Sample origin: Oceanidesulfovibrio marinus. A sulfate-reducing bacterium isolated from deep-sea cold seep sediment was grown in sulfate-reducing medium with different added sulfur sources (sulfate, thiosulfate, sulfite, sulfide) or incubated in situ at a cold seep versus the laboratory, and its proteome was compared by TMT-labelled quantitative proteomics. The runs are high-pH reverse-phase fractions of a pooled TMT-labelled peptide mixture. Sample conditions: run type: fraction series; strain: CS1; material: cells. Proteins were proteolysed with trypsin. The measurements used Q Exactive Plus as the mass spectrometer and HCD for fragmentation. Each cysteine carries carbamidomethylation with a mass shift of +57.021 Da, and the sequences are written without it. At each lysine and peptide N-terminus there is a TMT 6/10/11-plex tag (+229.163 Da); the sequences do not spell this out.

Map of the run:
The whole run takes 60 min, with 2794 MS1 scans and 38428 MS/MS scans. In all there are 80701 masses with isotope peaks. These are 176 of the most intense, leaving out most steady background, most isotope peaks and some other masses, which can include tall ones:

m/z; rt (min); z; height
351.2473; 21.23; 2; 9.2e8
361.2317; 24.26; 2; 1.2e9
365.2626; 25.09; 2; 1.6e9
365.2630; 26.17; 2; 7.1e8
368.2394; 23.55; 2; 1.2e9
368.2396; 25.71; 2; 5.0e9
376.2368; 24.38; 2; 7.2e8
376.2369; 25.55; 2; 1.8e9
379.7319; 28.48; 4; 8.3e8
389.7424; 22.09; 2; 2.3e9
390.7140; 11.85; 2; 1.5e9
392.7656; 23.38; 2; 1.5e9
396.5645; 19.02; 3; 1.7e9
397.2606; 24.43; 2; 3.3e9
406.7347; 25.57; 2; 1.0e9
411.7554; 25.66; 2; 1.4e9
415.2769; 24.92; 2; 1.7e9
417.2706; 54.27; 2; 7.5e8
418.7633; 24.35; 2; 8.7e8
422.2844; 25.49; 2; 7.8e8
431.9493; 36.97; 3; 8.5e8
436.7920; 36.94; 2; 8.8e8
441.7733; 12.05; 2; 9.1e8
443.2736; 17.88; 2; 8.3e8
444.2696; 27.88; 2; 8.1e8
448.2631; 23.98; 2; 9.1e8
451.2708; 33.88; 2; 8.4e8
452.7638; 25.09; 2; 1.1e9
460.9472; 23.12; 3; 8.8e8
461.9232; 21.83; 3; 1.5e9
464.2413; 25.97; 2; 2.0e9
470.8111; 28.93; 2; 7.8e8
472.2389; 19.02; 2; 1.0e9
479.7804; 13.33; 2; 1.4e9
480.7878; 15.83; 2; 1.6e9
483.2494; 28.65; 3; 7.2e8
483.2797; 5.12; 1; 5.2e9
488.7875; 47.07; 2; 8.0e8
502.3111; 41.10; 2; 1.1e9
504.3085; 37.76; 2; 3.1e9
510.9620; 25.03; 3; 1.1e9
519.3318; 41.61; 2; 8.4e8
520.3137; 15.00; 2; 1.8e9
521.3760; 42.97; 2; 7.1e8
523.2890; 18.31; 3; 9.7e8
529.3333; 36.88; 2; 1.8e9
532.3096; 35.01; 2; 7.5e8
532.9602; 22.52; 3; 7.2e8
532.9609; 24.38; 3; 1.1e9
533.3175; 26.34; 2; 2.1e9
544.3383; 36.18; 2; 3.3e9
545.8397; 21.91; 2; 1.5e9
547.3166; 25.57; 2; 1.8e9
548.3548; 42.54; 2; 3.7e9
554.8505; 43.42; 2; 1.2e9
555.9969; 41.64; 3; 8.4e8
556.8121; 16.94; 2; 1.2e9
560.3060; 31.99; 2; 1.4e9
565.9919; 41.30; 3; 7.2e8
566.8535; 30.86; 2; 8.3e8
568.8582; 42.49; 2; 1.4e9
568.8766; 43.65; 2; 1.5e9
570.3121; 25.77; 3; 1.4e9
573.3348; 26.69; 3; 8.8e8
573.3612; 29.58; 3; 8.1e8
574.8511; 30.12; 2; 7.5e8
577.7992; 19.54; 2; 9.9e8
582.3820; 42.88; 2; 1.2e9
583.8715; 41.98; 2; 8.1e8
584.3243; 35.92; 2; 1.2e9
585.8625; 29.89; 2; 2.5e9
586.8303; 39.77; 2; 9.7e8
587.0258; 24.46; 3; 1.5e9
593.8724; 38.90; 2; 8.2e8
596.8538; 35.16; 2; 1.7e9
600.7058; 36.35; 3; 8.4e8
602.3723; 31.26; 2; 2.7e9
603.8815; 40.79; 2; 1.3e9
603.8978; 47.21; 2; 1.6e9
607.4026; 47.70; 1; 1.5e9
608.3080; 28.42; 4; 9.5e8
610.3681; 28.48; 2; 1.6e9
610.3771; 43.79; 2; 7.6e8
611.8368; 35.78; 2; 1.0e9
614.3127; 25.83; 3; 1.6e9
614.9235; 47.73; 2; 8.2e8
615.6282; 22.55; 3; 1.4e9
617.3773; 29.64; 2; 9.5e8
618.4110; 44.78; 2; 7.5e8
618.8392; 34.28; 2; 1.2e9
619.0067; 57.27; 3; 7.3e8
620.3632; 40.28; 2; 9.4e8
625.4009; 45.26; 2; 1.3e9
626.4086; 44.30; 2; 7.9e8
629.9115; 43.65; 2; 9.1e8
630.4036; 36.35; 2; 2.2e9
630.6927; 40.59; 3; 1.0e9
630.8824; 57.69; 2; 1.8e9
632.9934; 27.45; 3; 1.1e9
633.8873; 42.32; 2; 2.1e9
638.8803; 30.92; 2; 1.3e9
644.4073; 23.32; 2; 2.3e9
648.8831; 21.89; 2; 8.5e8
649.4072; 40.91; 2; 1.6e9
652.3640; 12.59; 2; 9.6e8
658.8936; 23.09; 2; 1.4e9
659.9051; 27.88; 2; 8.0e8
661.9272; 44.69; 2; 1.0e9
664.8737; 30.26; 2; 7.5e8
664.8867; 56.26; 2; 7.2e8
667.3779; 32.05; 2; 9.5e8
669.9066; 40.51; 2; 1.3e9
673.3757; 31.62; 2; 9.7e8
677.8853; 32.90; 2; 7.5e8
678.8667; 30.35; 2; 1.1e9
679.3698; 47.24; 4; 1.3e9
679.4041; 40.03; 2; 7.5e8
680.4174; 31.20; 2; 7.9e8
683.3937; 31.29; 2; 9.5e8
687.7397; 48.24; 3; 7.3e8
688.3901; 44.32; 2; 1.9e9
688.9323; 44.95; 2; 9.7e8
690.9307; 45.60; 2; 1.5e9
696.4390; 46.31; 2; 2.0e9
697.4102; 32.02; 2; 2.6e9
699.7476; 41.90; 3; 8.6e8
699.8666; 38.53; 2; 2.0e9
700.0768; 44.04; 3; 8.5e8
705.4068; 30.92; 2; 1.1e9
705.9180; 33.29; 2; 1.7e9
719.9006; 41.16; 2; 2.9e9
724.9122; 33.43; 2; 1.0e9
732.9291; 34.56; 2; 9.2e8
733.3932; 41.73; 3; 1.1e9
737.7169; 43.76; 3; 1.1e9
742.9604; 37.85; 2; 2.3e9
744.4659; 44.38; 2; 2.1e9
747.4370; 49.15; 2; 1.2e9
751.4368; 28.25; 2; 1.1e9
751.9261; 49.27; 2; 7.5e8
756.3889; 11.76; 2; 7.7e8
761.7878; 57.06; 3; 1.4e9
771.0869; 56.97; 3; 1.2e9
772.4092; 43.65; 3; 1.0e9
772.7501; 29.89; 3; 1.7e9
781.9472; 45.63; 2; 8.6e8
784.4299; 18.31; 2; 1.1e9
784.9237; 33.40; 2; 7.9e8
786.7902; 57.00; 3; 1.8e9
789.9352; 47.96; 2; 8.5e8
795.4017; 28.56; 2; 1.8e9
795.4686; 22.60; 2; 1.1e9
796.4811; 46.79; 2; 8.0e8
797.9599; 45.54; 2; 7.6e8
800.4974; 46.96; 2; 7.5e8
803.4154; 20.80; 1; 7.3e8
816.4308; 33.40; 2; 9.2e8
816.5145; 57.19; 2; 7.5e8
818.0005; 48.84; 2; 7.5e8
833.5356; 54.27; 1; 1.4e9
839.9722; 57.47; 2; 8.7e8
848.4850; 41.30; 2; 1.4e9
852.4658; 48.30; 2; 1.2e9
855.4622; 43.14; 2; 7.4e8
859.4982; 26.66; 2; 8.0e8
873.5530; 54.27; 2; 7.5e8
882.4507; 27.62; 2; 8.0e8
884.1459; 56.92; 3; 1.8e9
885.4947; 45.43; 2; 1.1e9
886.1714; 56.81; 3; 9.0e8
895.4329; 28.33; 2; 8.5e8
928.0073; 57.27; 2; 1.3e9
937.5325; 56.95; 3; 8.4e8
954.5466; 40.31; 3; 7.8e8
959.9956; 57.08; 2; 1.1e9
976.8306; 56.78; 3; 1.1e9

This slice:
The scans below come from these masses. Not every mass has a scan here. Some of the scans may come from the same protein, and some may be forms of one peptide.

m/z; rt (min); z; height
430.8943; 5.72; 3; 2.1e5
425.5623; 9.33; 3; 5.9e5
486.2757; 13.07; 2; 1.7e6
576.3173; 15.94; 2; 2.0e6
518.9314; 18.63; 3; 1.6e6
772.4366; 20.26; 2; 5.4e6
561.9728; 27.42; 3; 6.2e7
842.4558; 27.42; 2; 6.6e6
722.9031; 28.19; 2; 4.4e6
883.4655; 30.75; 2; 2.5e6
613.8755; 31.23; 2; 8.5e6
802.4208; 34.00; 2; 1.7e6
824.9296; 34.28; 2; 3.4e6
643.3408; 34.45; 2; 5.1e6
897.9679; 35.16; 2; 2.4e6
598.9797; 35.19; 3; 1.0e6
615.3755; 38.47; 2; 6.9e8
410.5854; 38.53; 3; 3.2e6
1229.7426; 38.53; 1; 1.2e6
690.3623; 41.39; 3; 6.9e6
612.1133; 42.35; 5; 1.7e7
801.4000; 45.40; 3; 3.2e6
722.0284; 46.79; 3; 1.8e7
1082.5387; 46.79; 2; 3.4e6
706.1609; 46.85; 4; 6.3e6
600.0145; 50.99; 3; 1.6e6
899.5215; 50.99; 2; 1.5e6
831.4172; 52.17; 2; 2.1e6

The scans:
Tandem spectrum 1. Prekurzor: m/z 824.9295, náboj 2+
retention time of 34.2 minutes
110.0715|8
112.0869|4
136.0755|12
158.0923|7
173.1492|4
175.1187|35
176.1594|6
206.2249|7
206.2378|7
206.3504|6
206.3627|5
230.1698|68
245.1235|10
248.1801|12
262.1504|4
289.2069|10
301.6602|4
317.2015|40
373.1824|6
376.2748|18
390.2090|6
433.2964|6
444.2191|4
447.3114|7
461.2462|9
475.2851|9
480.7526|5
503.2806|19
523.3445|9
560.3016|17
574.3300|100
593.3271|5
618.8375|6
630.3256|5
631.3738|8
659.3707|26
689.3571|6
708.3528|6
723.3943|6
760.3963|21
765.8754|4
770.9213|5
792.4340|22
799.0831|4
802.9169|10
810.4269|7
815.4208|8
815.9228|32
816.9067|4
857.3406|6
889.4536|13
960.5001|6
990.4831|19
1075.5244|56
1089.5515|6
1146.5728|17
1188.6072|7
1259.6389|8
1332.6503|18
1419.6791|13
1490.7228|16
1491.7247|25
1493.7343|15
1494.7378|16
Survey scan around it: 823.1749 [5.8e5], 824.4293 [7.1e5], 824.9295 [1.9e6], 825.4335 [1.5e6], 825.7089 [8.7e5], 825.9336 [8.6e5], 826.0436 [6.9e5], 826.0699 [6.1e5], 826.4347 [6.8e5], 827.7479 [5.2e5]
Possible sequences: {"SWGVTEADIAGASR": 0.99}
Source protein: HDOD domain-containing protein (DQK91_12115, A0A6P1ZFJ6)
Identified fragments:
574.3300 y6
230.1698 whole tag
1075.5244 b8
317.2015 b1
175.1187 y1
815.9228 prec-H2O(2+)
659.3707 b4
760.3963 y8
990.4831 y10
503.2806 b2
1332.6503 y13
1146.5728 y12
560.3016 b3
889.4536 b6
245.1235 y2-NH3
289.2069 a1
461.2462 y5
475.2851 a2
631.3738 a4
1259.6389 b10
1188.6072 b9
158.0923 y1-NH3
390.2090 y4
960.5001 b7
373.1824 y4-NH3
1089.5515 y11
689.3571 y7
444.2191 y5-NH3
112.0869 imm. R-NH3
262.1504 y2

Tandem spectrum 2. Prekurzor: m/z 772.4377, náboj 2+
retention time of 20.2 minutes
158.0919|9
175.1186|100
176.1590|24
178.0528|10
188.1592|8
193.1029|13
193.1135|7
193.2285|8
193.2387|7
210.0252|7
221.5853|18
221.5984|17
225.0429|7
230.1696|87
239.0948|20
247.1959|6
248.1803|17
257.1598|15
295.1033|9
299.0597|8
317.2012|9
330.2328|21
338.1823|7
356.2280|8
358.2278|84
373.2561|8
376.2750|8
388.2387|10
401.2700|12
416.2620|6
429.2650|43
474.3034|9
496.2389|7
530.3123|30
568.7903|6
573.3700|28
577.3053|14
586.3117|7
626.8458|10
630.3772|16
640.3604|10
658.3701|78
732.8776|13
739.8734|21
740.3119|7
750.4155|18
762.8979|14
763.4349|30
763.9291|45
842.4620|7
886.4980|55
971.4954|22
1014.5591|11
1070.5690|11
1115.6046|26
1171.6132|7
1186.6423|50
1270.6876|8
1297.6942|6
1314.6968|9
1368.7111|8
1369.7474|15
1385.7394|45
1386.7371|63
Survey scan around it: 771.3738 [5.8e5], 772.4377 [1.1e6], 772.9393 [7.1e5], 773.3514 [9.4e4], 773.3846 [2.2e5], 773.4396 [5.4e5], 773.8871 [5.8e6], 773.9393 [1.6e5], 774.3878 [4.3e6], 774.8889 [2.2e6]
Possible sequences: {"QATQPSEVTVVR": 0.99}
Source protein: 4Fe-4S ferredoxin (E8L03_12235, A0ABX6NM54)
Identified fragments:
175.1186 y1
230.1696 whole tag
358.2278 b1
658.3701 b4
886.4980 y8
1186.6423 y11
763.9291 prec-NH3(2+)
429.2650 b2
530.3123 b3
763.4349 prec-H2O(2+)
573.3700 y5
1115.6046 y10
971.4954 b7
330.2328 a1
630.3772 a4
1369.7474 b11
257.1598 y2-NH3
401.2700 a2
1014.5591 y9
1070.5690 b8
640.3604 b4-H2O
474.3034 y4
158.0919 y1-NH3
1270.6876 b10
356.2280 y3-NH3
373.2561 y3
1171.6132 b9
842.4620 b6

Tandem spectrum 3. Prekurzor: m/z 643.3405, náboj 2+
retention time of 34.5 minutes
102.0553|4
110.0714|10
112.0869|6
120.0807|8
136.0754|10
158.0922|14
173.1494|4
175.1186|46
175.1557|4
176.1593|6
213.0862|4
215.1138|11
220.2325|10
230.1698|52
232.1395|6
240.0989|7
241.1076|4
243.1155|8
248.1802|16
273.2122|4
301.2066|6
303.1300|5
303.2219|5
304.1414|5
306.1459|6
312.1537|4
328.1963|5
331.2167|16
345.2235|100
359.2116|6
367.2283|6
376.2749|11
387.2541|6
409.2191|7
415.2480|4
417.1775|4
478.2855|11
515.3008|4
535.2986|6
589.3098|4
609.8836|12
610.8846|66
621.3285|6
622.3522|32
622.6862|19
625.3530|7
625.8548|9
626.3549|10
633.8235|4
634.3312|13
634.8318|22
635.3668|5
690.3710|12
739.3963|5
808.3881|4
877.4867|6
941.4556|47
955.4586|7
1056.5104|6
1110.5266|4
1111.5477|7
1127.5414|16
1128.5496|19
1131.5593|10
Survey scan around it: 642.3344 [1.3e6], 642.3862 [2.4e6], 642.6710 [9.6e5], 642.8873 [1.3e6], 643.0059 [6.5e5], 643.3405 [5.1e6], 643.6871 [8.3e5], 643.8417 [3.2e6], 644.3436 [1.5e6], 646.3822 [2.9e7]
Possible sequences: {"TFFNSDIGR": 0.99}
Source protein: HDOD domain-containing protein (DQK91_12115, A0A6P1ZFJ6)
Identified fragments:
345.2235 y3
230.1698 whole tag
941.4556 b6
175.1186 y1
634.8318 prec-NH3(2+)
331.2167 b1
158.0922 y1-NH3
634.3312 prec-H2O(2+)
215.1138 y2-NH3
478.2855 b2
120.0807 imm. F
625.3530 b3
955.4586 y8
112.0869 imm. R-NH3
232.1395 y2
328.1963 y3-NH3
303.2219 a1
739.3963 b4
808.3881 y7

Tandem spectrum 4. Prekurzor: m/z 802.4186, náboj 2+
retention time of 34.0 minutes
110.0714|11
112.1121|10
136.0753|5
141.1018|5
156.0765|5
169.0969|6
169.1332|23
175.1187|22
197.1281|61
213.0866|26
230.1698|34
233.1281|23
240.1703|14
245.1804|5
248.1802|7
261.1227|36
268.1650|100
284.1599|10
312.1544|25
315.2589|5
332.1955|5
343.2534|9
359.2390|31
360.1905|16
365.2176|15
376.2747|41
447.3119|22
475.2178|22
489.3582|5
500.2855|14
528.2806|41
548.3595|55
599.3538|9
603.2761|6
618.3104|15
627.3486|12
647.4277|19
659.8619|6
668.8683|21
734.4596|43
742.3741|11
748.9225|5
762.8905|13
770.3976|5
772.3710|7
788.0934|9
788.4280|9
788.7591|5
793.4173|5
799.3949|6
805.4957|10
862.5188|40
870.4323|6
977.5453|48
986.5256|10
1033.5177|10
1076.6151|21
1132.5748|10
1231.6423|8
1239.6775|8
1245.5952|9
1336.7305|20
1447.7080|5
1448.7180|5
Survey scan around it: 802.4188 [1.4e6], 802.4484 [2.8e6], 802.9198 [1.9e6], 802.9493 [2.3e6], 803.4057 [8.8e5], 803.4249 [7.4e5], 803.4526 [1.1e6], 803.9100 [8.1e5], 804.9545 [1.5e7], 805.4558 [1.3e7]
Possible sequences: {"LCDTGSGIPDAIR": 0.90}
Source protein: histidine kinase (E8L03_04980, A0ABX6NFE7)
Identified fragments:
230.1698 whole tag
359.2390 y3
175.1187 y1
618.3104 b3
1033.5177 b8
986.5256 y10
1245.5952 b10
343.2534 b1
315.2589 a1
793.4173 prec-H2O(2+)

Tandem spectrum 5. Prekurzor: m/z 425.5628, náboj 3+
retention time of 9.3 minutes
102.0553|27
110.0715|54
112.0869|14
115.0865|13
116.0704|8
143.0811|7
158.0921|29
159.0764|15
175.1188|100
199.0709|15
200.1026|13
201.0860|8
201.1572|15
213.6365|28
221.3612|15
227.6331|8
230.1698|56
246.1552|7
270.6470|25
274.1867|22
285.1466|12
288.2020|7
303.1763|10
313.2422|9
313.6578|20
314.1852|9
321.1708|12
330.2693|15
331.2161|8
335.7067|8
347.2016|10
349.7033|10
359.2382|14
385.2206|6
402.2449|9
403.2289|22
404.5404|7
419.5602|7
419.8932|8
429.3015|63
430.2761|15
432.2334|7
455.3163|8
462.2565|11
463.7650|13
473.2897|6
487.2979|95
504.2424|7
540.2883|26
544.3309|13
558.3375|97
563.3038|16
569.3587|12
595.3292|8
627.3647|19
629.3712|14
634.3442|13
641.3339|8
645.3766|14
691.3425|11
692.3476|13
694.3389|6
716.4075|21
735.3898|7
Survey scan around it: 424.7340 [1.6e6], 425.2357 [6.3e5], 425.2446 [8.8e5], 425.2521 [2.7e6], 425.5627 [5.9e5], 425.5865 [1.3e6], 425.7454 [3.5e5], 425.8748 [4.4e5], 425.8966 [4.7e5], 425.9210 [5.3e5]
Possible sequences: {"TMTATHEVR": 0.99}
Source protein: Methyl-accepting chemotaxis protein (DQK91_11535, A0A6P1ZGQ2)
Identified fragments:
175.1188 y1
230.1698 whole tag
110.0715 imm. H
158.0921 y1-NH3
102.0553 imm. E
540.2883 y4
270.6470 y4(2+)
274.1867 y2
403.2289 y3
563.3038 b3
112.0869 imm. R-NH3
634.3442 b4
321.1708 y5(2+)
462.2565 b2
641.3339 y5
331.2161 b1
419.8932 prec-H2O(3+) M+1
419.5602 prec-H2O(3+)
735.3898 b5
385.2206 y3-H2O

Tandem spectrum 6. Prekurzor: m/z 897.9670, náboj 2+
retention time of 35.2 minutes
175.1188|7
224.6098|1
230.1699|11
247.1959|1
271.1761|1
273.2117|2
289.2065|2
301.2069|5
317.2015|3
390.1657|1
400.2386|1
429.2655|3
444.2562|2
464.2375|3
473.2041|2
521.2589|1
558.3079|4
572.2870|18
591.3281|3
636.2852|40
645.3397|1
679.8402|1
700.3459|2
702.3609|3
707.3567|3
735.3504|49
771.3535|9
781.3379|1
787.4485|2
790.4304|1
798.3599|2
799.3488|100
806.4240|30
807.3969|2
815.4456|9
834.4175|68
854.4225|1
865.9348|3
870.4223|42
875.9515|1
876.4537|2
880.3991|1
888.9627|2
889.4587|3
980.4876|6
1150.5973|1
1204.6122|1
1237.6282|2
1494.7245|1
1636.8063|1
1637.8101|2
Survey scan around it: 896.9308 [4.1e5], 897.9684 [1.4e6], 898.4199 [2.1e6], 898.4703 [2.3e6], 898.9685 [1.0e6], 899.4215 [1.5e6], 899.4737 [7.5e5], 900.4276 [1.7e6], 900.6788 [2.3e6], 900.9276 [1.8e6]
Possible sequences: {"AQESGIPYETAMIR": 0.90}
Source protein: Amidophosphoribosyltransferase (purF, A0A6P1ZEC1)
Identified fragments:
230.1699 whole tag
815.4456 b6
175.1188 y1
980.4876 y8
301.2069 b1
558.3079 b3
591.3281 y5
702.3609 b5
429.2655 b2
889.4587 prec-NH3(2+)
273.2117 a1
787.4485 a6
1237.6282 y11
888.9627 prec-H2O(2+)
645.3397 b4
1494.7245 y13
271.1761 y2-NH3
1204.6122 b9
1150.5973 y10

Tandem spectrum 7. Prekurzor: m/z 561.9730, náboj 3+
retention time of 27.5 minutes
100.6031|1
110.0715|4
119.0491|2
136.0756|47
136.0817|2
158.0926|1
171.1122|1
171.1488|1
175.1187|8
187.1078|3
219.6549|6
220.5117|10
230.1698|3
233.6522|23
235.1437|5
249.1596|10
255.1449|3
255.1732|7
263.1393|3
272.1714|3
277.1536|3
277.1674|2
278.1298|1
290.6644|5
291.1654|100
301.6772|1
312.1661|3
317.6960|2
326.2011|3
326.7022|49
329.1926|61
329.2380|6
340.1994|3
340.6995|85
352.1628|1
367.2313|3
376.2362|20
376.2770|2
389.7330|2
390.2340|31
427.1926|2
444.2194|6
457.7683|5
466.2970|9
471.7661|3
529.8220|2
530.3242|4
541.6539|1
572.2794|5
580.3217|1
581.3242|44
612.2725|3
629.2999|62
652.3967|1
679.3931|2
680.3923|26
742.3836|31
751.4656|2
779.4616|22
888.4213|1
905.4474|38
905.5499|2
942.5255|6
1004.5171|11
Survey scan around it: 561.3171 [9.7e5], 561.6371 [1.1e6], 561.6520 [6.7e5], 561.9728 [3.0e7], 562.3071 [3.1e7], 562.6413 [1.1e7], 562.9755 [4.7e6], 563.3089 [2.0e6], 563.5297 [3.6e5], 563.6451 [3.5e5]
Possible sequences: {"VHDVVYLGQDGPR": 0.99}
Source protein: Glycine betaine/L-proline ABC transporter ATP-binding protein (DQK91_00750, A0A6P1ZPP9)
Identified fragments:
291.1654 b3(2+)
340.6995 b4(2+)
629.2999 y6
329.1926 y3
136.0756 imm. Y
581.3242 b3
905.4474 y8
742.3836 y7
390.2340 b5(2+)
680.3923 b4
233.6522 b2(2+)
779.4616 b5
1004.5171 y9
249.1596 int YL-CO
466.2970 b2
175.1187 y1
942.5255 b6
329.2380 b1
444.2194 y4
235.1437 int VY-CO
572.2794 y5
110.0715 imm. H
471.7661 b6(2+)
272.1714 y2
312.1661 y3-NH3
230.1698 whole tag
263.1393 int VY
277.1536 int YL
612.2725 y6-NH3
255.1449 y2-NH3
751.4656 a5
427.1926 y4-NH3
278.1298 y5-NH3(2+)
158.0926 y1-NH3
171.1122 int LG
888.4213 y8-NH3
652.3967 a4
352.1628 int HDV

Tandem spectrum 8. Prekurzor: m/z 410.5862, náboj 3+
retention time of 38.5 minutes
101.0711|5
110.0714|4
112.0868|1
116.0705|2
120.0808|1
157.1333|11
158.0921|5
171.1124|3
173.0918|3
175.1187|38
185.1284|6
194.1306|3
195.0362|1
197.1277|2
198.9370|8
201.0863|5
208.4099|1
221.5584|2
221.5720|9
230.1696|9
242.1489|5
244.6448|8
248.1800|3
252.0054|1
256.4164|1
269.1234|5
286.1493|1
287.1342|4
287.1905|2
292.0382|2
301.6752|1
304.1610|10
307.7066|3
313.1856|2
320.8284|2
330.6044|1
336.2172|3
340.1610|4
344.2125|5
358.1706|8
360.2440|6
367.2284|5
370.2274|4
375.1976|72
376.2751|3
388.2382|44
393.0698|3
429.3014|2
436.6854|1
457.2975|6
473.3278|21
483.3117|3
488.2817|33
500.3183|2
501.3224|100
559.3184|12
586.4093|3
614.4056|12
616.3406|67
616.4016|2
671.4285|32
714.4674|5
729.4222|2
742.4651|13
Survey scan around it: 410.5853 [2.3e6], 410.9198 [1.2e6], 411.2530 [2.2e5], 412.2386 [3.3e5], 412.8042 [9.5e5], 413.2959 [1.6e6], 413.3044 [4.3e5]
Possible sequences: {"GTLLGAIAER": 0.99}
Source protein: Glycine betaine/L-proline ABC transporter ATP-binding protein (DQK91_00750, A0A6P1ZPP9)
Identified fragments:
501.3224 b3
375.1976 y3
616.3406 y6
388.2382 b2
175.1187 y1
488.2817 y4
671.4285 b5
473.3278 a3
742.4651 b6
614.4056 b4
559.3184 y5
157.1333 int AI-CO
304.1610 y2
230.1696 whole tag
358.1706 y3-NH3
244.6448 y4(2+)
185.1284 int AI
360.2440 a2
201.0863 int AE
242.1489 int LGA
158.0921 y1-NH3
714.4674 a6
287.1342 y2-NH3
370.2274 b2-H2O
171.1124 int LG
586.4093 a4
173.0918 int AE-CO
483.3117 b3-H2O
729.4222 y7
313.1856 int GAIA
287.1905 b1
286.1493 y2-H2O
112.0868 imm. R-NH3

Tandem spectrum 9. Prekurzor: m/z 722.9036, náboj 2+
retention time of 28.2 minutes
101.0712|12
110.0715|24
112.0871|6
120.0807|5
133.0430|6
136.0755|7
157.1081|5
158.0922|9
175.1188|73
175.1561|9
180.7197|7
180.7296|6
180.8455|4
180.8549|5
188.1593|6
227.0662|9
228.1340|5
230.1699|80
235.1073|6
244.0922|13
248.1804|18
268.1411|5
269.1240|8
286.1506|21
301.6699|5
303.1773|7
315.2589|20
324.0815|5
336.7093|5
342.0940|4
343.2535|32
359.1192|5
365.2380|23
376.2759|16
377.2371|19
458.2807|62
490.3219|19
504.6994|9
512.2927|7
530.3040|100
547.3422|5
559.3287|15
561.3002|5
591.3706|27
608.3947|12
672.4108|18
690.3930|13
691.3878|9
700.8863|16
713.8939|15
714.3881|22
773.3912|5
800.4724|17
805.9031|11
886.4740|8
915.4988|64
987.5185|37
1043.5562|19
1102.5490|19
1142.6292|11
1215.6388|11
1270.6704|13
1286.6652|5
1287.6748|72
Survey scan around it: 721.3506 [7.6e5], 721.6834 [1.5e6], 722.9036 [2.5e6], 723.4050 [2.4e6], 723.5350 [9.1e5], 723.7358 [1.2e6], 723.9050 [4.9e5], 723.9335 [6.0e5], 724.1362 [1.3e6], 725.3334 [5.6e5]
Possible sequences: {"LDTLQDQVQR": 0.99}
Source protein: Methyl-accepting chemotaxis protein (DQK91_11535, A0A6P1ZGQ2)
Identified fragments:
530.3040 y4
230.1699 whole tag
175.1188 y1
915.4988 b6
458.2807 b2
987.5185 y8
343.2535 b1
714.3881 prec-NH3(2+)
286.1506 y2-NH3
315.2589 a1
1043.5562 b7
1102.5490 y9
672.4108 b4
800.4724 b5
713.8939 prec-H2O(2+)
559.3287 b3
244.0922 int QD
101.0712 imm. Q
1142.6292 b8
158.0922 y1-NH3
886.4740 y7
303.1773 y2
512.2927 y4-H2O
112.0871 imm. R-NH3
157.1081 y1-H2O
773.3912 y6
228.1340 int QV

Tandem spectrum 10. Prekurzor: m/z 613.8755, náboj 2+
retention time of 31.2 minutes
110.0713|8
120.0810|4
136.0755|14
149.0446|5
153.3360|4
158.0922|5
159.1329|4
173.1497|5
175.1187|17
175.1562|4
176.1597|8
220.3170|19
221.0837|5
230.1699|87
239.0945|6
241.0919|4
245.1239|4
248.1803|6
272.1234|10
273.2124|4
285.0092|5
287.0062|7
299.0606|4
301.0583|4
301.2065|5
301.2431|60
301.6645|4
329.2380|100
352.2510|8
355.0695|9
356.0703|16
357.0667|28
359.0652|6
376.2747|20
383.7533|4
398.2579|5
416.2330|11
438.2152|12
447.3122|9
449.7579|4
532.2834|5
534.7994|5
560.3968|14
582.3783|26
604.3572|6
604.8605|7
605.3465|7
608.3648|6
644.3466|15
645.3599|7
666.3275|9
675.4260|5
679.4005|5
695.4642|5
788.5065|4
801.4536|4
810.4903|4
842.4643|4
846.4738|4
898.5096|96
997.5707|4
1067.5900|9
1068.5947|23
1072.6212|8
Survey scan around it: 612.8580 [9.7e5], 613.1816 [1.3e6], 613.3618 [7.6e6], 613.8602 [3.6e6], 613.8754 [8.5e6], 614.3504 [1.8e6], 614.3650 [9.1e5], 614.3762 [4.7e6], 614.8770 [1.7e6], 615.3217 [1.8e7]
Possible sequences: {"VPGVLAAGASR": 0.80, "another sequence or form": 0.20}
Source protein: Ribosomal RNA small subunit methyltransferase G (rsmG, A0ABX6NAC0), if the peptide is right
Identified fragments:
329.2380 b1
898.5096 y10
230.1699 whole tag
301.2431 a1
582.3783 b4
175.1187 y1
532.2834 y6
695.4642 b5
158.0922 y1-NH3
449.7579 y10(2+)
245.1239 y2-NH3
801.4536 y9

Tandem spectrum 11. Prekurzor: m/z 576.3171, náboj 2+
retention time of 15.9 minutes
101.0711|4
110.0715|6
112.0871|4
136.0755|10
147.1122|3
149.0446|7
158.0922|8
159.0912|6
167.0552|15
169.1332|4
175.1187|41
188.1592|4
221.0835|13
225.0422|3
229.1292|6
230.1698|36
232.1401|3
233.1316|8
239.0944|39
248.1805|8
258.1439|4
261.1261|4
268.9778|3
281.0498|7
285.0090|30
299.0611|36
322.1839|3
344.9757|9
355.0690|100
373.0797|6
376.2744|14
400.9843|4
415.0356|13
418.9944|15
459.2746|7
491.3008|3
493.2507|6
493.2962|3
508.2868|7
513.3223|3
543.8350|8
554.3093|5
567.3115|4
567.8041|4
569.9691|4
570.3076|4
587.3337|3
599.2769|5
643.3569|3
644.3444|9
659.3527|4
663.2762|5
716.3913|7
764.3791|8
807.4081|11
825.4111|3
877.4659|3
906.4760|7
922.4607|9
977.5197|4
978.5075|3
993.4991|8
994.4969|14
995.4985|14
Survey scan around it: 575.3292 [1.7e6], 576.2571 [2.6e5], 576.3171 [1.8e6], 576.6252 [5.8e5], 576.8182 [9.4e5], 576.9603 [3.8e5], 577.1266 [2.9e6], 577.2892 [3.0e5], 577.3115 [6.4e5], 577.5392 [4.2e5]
Possible sequences: {"PSTEYVAR": 0.98}
Source protein: Glycine betaine/L-proline ABC transporter ATP-binding protein (DQK91_00750, A0A6P1ZPP9)
Identified fragments:
175.1187 y1
230.1698 whole tag
807.4081 b5
136.0755 imm. Y
644.3444 b4
158.0922 y1-NH3
906.4760 b6
508.2868 y4
229.1292 y2-NH3
567.3115 prec-H2O(2+)
977.5197 b7
112.0871 imm. R-NH3
567.8041 prec-NH3(2+)
825.4111 y7

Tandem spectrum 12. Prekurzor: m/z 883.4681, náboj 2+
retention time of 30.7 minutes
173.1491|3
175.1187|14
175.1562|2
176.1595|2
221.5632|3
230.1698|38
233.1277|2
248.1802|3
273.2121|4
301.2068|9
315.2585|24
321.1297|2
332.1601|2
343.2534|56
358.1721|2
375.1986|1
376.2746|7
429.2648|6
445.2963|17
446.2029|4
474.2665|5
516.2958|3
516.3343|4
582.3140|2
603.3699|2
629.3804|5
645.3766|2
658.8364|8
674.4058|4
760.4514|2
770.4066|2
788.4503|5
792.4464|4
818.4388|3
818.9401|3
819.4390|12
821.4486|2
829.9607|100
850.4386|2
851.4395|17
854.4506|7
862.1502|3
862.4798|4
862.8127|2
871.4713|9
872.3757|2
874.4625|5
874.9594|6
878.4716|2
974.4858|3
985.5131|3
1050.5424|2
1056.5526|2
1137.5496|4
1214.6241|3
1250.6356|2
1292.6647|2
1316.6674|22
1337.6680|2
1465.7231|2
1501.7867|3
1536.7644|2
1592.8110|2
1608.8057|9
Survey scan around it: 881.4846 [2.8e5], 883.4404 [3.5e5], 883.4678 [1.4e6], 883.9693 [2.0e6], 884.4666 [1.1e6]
Possible sequences: {"AQSLYSGNLEVAER": 0.99}
Source protein: Methyl-accepting chemotaxis protein (DQK91_11535, A0A6P1ZGQ2)
Identified fragments:
230.1698 whole tag
175.1187 y1
301.2068 b1
874.9594 prec-NH3(2+)
429.2648 b2
874.4625 prec-H2O(2+)
474.2665 y4
629.3804 b4
1137.5496 y10
792.4464 b5
273.2121 a1
516.2958 b3
974.4858 y9
1337.6680 y12
1465.7231 y13
1050.5424 b8
1292.6647 b10
1250.6356 y11
358.1721 y3-NH3
375.1986 y3

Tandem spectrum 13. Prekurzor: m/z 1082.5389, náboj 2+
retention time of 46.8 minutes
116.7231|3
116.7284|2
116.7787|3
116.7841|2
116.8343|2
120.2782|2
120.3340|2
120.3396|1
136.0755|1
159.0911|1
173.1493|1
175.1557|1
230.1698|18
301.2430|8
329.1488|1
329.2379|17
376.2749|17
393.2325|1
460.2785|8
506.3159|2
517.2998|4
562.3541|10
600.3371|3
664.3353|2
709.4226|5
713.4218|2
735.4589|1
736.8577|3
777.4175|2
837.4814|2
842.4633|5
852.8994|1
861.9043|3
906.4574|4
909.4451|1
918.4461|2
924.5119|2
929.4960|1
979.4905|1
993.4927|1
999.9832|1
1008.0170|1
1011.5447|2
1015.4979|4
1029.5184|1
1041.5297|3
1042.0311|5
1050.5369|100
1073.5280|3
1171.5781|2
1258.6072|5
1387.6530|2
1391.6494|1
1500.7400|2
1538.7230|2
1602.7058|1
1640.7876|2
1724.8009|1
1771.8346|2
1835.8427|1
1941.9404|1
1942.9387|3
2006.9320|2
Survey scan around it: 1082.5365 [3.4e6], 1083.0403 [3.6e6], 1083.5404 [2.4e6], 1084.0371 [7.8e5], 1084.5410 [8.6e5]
Possible sequences: {"VMGM(+15.99)LESCSSQFWK": 0.99}
Source protein: Uncharacterized protein (E8L03_08695, A0ABX6NEG8)
Identified fragments:
1050.5369 prec-CH4SO(2+)
230.1698 whole tag
329.2379 b1
376.2749 y1
562.3541 y2
301.2430 a1
460.2785 b2
1258.6072 y8
709.4226 y3
842.4633 b6-CH4SO
517.2998 b3
906.4574 b6
1073.5280 prec-H2O(2+)
600.3371 b4-CH4SO
1011.5447 y6
1771.8346 y13-CH4SO
1387.6530 y9
1171.5781 y7
664.3353 b4
924.5119 y5
777.4175 b5
837.4814 y4
1640.7876 y12-CH4SO
1500.7400 y10
713.4218 b5-CH4SO
1538.7230 b12-CH4SO
852.8994 y12(2+)
1724.8009 b13-CH4SO
1835.8427 y13
929.4960 b7-CH4SO
1391.6494 b11-CH4SO
1602.7058 b12
159.0911 imm. W
993.4927 b7

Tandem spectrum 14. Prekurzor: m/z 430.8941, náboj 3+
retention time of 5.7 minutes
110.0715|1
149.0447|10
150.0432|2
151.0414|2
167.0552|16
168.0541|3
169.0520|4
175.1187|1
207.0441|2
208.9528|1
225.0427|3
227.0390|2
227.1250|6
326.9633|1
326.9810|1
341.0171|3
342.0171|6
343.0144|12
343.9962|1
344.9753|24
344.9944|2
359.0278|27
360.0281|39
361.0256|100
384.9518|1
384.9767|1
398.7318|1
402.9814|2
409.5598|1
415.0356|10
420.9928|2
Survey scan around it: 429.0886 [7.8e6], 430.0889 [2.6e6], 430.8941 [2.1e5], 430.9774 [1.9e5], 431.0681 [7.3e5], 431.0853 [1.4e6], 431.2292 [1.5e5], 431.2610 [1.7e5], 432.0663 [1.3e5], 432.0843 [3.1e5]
Possible sequences: {"TM(+15.99)TATHEVR": 0.60, "another sequence or form": 0.40}
Source protein: Methyl-accepting chemotaxis protein (DQK91_11535, A0A6P1ZGQ2), if the peptide is right
Identified fragments:
409.5598 prec-CH4SO(3+)
110.0715 imm. H
175.1187 y1

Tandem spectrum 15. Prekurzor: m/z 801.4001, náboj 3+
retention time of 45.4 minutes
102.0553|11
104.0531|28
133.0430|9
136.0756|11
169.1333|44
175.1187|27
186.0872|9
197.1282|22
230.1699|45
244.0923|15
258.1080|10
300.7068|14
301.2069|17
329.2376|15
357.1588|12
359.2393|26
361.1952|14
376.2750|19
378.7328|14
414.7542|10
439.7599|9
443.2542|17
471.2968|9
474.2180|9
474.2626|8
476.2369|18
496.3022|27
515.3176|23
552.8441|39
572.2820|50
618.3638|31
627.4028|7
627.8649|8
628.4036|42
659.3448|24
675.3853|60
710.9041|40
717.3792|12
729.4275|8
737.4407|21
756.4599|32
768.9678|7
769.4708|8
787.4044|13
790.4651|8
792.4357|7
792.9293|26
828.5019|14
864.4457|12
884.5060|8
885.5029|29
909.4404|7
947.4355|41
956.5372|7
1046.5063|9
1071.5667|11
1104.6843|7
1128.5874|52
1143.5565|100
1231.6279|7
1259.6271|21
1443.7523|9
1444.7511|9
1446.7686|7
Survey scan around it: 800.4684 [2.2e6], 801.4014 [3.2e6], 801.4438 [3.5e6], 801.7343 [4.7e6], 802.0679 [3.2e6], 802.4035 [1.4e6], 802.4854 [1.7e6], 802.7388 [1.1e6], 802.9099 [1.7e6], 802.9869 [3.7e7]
Possible sequences: {"VWLQEADGMPVCQGQDALR": 0.99}
Source protein: Carbamoyltransferase (hypF, A0ABX6NK27)
Identified fragments:
1143.5565 y10
1128.5874 b8
572.2820 y10(2+)
230.1699 whole tag
169.1333 int PV-CO
628.4036 b3
947.4355 y8
756.4599 b4
885.5029 b5
104.0531 imm. M
175.1187 y1
359.2393 y3
659.3448 y6
515.3176 b2
197.1282 int PV
1259.6271 b9
329.2376 b1
244.0923 int QD
787.4044 y7
357.1588 int PVC
1071.5667 b7
102.0553 imm. E
258.1080 int QE
1046.5063 y9
133.0430 imm. C(cam)
186.0872 int QG
474.2180 y8(2+)
474.2626 y4
956.5372 b6
1231.6279 a9
Likely co-fragmented peptide: MDAGLFPYTK (2+), giving y1 376.2750, b2 476.2369, b5 717.3792, y4 737.4407, b6 864.4457, y5 884.5060

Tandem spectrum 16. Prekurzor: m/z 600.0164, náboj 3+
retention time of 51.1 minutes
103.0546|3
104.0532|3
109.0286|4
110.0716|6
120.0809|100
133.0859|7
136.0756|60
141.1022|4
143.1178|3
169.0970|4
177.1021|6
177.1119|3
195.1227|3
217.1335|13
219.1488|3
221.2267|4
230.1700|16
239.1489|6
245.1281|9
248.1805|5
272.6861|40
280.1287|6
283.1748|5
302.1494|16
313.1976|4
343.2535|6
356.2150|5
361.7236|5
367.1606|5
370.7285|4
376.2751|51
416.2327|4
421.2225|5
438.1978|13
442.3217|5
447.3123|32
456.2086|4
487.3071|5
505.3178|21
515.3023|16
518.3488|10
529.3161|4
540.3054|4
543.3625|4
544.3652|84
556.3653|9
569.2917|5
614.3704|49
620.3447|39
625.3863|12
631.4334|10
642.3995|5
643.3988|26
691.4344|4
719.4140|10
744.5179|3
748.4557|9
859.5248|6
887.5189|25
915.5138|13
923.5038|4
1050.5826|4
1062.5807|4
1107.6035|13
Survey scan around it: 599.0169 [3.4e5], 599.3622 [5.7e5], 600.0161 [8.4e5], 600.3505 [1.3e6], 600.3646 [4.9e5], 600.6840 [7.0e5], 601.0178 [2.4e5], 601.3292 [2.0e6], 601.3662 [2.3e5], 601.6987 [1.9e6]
Possible sequences: {"LVNSPFYGFPAK": 0.99}
Source protein: HDOD domain-containing protein (DQK91_12115, A0A6P1ZFJ6)
Identified fragments:
120.0809 imm. F
544.3652 y3
136.0756 imm. Y
376.2751 y1
272.6861 y3(2+)
447.3123 y2
643.3988 b4
887.5189 b6
230.1700 whole tag
302.1494 int GFP
217.1335 int PF-CO
1107.6035 b8
625.3863 b4-H2O
748.4557 y5
556.3653 b3
245.1281 int PF
859.5248 a6
343.2535 b1
442.3217 b2
691.4344 y4
141.1022 int PA-CO
169.0970 int PA
1050.5826 b7

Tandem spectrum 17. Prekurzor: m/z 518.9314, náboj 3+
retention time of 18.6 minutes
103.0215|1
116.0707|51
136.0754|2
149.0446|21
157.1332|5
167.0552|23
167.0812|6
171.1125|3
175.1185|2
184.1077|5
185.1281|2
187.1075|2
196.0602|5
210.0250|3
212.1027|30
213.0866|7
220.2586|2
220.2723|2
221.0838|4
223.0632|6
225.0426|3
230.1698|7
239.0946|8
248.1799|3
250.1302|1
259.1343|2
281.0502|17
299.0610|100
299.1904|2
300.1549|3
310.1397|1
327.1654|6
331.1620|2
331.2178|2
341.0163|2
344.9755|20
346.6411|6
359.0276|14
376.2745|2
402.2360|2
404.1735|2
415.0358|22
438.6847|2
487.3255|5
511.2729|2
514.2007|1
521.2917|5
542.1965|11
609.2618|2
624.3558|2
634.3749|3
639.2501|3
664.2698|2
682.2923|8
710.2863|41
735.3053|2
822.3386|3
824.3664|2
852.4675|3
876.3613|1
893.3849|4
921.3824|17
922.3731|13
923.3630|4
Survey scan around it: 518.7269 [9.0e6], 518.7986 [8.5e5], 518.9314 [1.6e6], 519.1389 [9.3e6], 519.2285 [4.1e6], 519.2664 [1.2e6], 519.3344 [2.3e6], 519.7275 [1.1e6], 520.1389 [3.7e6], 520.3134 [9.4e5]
Possible sequences: {"YAGIVSAEECAR": 0.90}
Source protein: Glycine betaine/L-proline ABC transporter ATP-binding protein (DQK91_00750, A0A6P1ZPP9)
Identified fragments:
230.1698 whole tag
521.2917 b3
634.3749 b4
822.3386 y7
175.1185 y1
136.0754 imm. Y
664.2698 y5
735.3053 y6

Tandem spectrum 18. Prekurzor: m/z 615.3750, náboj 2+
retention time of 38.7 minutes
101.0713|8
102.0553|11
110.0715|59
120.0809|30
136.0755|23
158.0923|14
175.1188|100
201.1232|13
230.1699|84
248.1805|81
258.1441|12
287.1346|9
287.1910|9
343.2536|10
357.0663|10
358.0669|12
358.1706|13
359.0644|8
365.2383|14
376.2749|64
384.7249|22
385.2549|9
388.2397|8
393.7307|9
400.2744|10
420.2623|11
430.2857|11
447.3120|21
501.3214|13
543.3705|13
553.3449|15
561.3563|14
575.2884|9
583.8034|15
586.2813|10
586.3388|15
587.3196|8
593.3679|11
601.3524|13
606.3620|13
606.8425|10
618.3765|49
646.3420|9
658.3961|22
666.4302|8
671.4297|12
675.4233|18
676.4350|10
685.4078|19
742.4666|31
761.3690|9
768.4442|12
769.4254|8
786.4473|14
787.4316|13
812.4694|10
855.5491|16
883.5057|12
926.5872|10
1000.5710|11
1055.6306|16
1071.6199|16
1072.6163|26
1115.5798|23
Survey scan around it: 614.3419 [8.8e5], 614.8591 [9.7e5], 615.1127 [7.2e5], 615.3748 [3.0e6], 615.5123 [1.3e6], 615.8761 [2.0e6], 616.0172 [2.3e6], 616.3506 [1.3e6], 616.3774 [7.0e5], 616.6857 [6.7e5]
Same neutral mass as scan 8, in a different charge state and at about the same time. The peaks in common include scan 8's b1, b2, b3, b5, b6 and y1.
Possible sequences: {"GTLLGAIAER": 0.99}
Source protein: Glycine betaine/L-proline ABC transporter ATP-binding protein (DQK91_00750, A0A6P1ZPP9)
Identified fragments:
175.1188 y1
230.1699 whole tag
742.4666 b6
1055.6306 b9
855.5491 b7
158.0923 y1-NH3
501.3214 b3
358.1706 y3-NH3
671.4297 b5
102.0553 imm. E
926.5872 b8
287.1346 y2-NH3
287.1910 b1
388.2397 b2

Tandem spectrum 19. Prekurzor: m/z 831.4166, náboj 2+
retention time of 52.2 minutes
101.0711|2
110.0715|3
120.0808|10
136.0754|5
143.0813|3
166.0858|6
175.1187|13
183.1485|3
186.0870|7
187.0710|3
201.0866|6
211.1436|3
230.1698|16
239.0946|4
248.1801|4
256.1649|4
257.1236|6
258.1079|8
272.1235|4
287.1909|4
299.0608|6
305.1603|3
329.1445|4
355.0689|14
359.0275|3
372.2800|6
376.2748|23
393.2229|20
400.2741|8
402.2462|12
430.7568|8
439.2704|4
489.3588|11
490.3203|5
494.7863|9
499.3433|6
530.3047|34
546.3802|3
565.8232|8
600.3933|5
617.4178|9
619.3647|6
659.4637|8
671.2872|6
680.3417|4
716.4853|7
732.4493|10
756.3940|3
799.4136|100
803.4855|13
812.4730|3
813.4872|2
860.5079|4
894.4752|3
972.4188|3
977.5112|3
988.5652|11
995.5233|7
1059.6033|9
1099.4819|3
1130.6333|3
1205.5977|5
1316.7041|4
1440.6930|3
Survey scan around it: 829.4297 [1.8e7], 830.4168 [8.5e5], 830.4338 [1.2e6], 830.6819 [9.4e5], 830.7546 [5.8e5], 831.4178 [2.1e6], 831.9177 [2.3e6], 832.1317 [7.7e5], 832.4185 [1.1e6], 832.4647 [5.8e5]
Possible sequences: {"GLVTM(+15.99)EFMDAFR": 0.65, "GLVTMEFM(+15.99)DAFR": 0.25}
Source protein: D-glycero-beta-D-manno-heptose-7-phosphate kinase (rfaE1, A0ABX6NK64)
Identified fragments, taking the likeliest candidate:
799.4136 prec-CH4SO(2+)
393.2229 y3
230.1698 whole tag
175.1187 y1
120.0808 imm. F
400.2741 b2
372.2800 a2
499.3433 b3
1205.5977 b9-CH4SO
600.3933 b4
287.1909 b1
812.4730 b6-CH4SO
305.1603 y2-NH3
1099.4819 y9-CH4SO

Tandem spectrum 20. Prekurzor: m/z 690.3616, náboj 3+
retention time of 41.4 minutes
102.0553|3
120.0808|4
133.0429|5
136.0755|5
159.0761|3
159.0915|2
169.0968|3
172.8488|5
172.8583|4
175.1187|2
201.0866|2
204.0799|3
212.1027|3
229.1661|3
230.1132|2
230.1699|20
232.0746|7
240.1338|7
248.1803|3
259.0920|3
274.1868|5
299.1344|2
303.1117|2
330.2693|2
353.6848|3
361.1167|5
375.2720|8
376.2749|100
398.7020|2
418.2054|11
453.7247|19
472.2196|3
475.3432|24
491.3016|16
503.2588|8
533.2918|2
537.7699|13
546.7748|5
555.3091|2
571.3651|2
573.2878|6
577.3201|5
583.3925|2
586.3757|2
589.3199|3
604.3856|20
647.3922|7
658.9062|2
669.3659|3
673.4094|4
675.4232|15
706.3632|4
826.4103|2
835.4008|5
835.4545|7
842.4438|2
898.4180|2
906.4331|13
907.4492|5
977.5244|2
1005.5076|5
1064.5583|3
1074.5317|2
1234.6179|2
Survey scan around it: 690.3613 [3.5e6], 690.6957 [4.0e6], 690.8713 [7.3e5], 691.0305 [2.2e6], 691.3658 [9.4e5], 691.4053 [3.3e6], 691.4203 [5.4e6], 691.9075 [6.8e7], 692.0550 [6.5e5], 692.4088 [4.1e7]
Possible sequences: {"M(+15.99)SIEEAVSAACAEVK": 0.99}
Source protein: Amidophosphoribosyltransferase (purF, A0A6P1ZEC1)
Identified fragments:
376.2749 y1
475.3432 y2
230.1699 whole tag
604.3856 y3
675.4232 y4
835.4545 y5
232.0746 int AC
133.0429 imm. C(cam)
577.3201 b3
1005.5076 b7
835.4008 b5
361.1167 int CAE
706.3632 b4
102.0553 imm. E
204.0799 int AC-CO
159.0761 int SA
1064.5583 y8
259.0920 int EE
212.1027 int SAA-H2O
303.1117 int AAC
842.4438 b6-CH4SO
586.3757 y3-H2O
201.0866 int EA
230.1132 int SAA
1074.5317 b8-H2O
977.5244 y7
1234.6179 b10

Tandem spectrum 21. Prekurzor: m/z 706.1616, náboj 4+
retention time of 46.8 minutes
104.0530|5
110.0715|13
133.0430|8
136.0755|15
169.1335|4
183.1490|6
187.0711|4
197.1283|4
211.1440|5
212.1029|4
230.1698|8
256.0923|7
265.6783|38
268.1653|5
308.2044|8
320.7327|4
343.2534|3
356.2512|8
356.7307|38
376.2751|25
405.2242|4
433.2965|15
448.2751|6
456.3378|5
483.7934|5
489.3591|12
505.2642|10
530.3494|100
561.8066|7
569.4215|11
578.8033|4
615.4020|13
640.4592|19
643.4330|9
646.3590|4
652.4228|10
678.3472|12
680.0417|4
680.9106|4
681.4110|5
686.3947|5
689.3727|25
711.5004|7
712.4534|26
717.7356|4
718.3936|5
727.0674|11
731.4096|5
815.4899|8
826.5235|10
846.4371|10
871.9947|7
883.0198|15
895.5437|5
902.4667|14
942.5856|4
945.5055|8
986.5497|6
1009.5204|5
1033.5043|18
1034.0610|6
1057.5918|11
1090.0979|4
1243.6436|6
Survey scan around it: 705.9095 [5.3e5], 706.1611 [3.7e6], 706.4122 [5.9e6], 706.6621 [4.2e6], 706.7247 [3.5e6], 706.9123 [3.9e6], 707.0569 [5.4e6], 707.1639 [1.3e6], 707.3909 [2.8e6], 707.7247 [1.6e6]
Possible sequences: {"LLLAADCAPVAHPALHGELLPGK": 0.99}
Source protein: 4Fe-4S ferredoxin (E8L03_12235, A0ABX6NM54)
Identified fragments:
530.3494 y3
265.6783 y3(2+)
376.2751 y1
689.3727 b18(3+)
640.4592 b4
433.2965 y2
883.0198 y15(2+)
110.0715 imm. H
1057.5918 b8
569.4215 b3
727.0674 b19(3+)
826.5235 b6
643.4330 y4
133.0430 imm. C(cam)
230.1698 whole tag
871.9947 b15(2+)
711.5004 b5
183.1490 int LP-CO
986.5497 b7
211.1440 int LP
268.1653 int APV
456.3378 b2
731.4096 b12(2+)
681.4110 y11(2+) M+1
169.1335 int PV-CO
646.3590 b17(3+)
187.0711 int AD
405.2242 int PVAH
197.1283 int PV
942.5856 y7
680.9106 y11(2+)
1090.0979 b19(2+)
343.2534 b1
Likely co-fragmented peptide: DVIETDMPIYPPAAK (3+), giving y4 615.4020, b4 686.3947, y5 712.4534, b6 902.4667, b7 1033.5043, b9 1243.6436

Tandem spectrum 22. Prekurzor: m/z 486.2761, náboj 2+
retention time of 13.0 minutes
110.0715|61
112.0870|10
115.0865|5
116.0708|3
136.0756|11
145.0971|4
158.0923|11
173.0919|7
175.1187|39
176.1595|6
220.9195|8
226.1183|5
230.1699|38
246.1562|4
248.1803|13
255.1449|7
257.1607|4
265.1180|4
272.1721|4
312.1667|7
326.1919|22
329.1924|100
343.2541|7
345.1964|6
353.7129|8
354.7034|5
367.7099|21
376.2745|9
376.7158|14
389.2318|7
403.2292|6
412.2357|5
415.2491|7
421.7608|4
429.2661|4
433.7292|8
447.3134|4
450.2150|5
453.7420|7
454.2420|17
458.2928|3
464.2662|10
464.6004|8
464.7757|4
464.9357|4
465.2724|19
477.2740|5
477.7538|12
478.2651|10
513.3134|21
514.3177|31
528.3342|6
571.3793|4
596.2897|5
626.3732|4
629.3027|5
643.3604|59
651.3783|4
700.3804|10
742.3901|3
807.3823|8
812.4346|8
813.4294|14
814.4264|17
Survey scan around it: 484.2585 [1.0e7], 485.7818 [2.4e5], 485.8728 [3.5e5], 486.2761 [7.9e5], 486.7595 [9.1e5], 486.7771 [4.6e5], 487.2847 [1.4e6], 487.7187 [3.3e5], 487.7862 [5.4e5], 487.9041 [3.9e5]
Against scan 7, this peptide measures about 712.36 Da lighter. Shared peaks include scan 7's y1, y2, y3 and y6.
Possible sequences: {"LGQDGPR": 0.95}
Source protein: Glycine betaine/L-proline ABC transporter ATP-binding protein (DQK91_00750, A0A6P1ZPP9)
Identified fragments:
329.1924 y3
643.3604 b4
175.1187 y1
230.1699 whole tag
158.0923 y1-NH3
112.0870 imm. R-NH3
700.3804 b5
255.1449 y2-NH3
343.2541 b1
312.1667 y3-NH3
528.3342 b3
629.3027 y6
477.2740 prec-H2O(2+)
272.1721 y2

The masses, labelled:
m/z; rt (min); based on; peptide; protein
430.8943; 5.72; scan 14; TM(+15.99)TATHEVR (uncertain); Methyl-accepting chemotaxis protein (A0A6P1ZGQ2), if the peptide is right
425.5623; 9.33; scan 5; TMTATHEVR; Methyl-accepting chemotaxis protein (A0A6P1ZGQ2)
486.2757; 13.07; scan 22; LGQDGPR; Glycine betaine/L-proline ABC transporter ATP-binding protein (A0A6P1ZPP9)
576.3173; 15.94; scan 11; PSTEYVAR; Glycine betaine/L-proline ABC transporter ATP-binding protein (A0A6P1ZPP9)
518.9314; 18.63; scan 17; YAGIVSAEECAR; Glycine betaine/L-proline ABC transporter ATP-binding protein (A0A6P1ZPP9)
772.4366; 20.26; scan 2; QATQPSEVTVVR; 4Fe-4S ferredoxin (A0ABX6NM54)
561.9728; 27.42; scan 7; VHDVVYLGQDGPR; Glycine betaine/L-proline ABC transporter ATP-binding protein (A0A6P1ZPP9)
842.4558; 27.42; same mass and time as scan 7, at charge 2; VHDVVYLGQDGPR; Glycine betaine/L-proline ABC transporter ATP-binding protein (A0A6P1ZPP9)
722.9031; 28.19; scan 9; LDTLQDQVQR; Methyl-accepting chemotaxis protein (A0A6P1ZGQ2)
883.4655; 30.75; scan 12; AQSLYSGNLEVAER; Methyl-accepting chemotaxis protein (A0A6P1ZGQ2)
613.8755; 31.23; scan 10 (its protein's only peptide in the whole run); VPGVLAAGASR (uncertain); rsmG, if the peptide is right (rests on one peptide)
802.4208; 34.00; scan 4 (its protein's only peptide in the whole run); LCDTGSGIPDAIR; histidine kinase (A0ABX6NFE7) (rests on one peptide)
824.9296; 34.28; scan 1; SWGVTEADIAGASR; HDOD domain-containing protein (A0A6P1ZFJ6)
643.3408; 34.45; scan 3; TFFNSDIGR; HDOD domain-containing protein (A0A6P1ZFJ6)
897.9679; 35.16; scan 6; AQESGIPYETAMIR; purF
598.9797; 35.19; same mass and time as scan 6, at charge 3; AQESGIPYETAMIR; purF
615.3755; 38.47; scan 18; GTLLGAIAER; Glycine betaine/L-proline ABC transporter ATP-binding protein (A0A6P1ZPP9)
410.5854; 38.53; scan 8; GTLLGAIAER; Glycine betaine/L-proline ABC transporter ATP-binding protein (A0A6P1ZPP9)
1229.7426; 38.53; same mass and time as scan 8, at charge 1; GTLLGAIAER; Glycine betaine/L-proline ABC transporter ATP-binding protein (A0A6P1ZPP9)
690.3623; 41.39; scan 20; M(+15.99)SIEEAVSAACAEVK; purF
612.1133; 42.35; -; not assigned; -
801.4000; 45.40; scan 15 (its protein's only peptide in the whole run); VWLQEADGMPVCQGQDALR; hypF (rests on one peptide)
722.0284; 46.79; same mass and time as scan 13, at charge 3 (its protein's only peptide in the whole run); VMGM(+15.99)LESCSSQFWK; Uncharacterized protein (A0ABX6NEG8) (rests on one peptide)
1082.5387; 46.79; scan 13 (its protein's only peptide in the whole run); VMGM(+15.99)LESCSSQFWK; Uncharacterized protein (A0ABX6NEG8) (rests on one peptide)
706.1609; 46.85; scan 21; LLLAADCAPVAHPALHGELLPGK; 4Fe-4S ferredoxin (A0ABX6NM54)
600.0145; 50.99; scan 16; LVNSPFYGFPAK; HDOD domain-containing protein (A0A6P1ZFJ6)
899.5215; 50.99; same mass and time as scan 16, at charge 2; LVNSPFYGFPAK; HDOD domain-containing protein (A0A6P1ZFJ6)
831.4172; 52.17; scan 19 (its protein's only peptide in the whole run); GLVTM(+15.99)EFMDAFR (site uncertain); rfaE1 (rests on one peptide)

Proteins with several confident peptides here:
- Scans 1, 3 and 16: 3 peptides of HDOD domain-containing protein (DQK91_12115, A0A6P1ZFJ6). These scans cover residues 44-57, 193-204 and 414-422 of its 428 residues.
- Scans 2 and 21: 2 peptides of 4Fe-4S ferredoxin (E8L03_12235, A0ABX6NM54). These scans cover residues 156-178 and 202-213 of its 269 residues.
- Scans 5, 9 and 12: 3 peptides of Methyl-accepting chemotaxis protein (DQK91_11535, A0A6P1ZGQ2). These scans cover residues 193-202, 371-384 and 539-547 of its 664 residues. Scan 14 may belong here too.
- Scans 6 and 20: 2 peptides of Amidophosphoribosyltransferase (purF, A0A6P1ZEC1). These scans cover residues 147-161 and 298-311 of its 467 residues.
- Scans 7, 8, 11, 17, 18 and 22: 5 peptides of Glycine betaine/L-proline ABC transporter ATP-binding protein (DQK91_00750, A0A6P1ZPP9). These scans cover residues 255-262, 282-294, 317-328 and 384-393 of its 411 residues.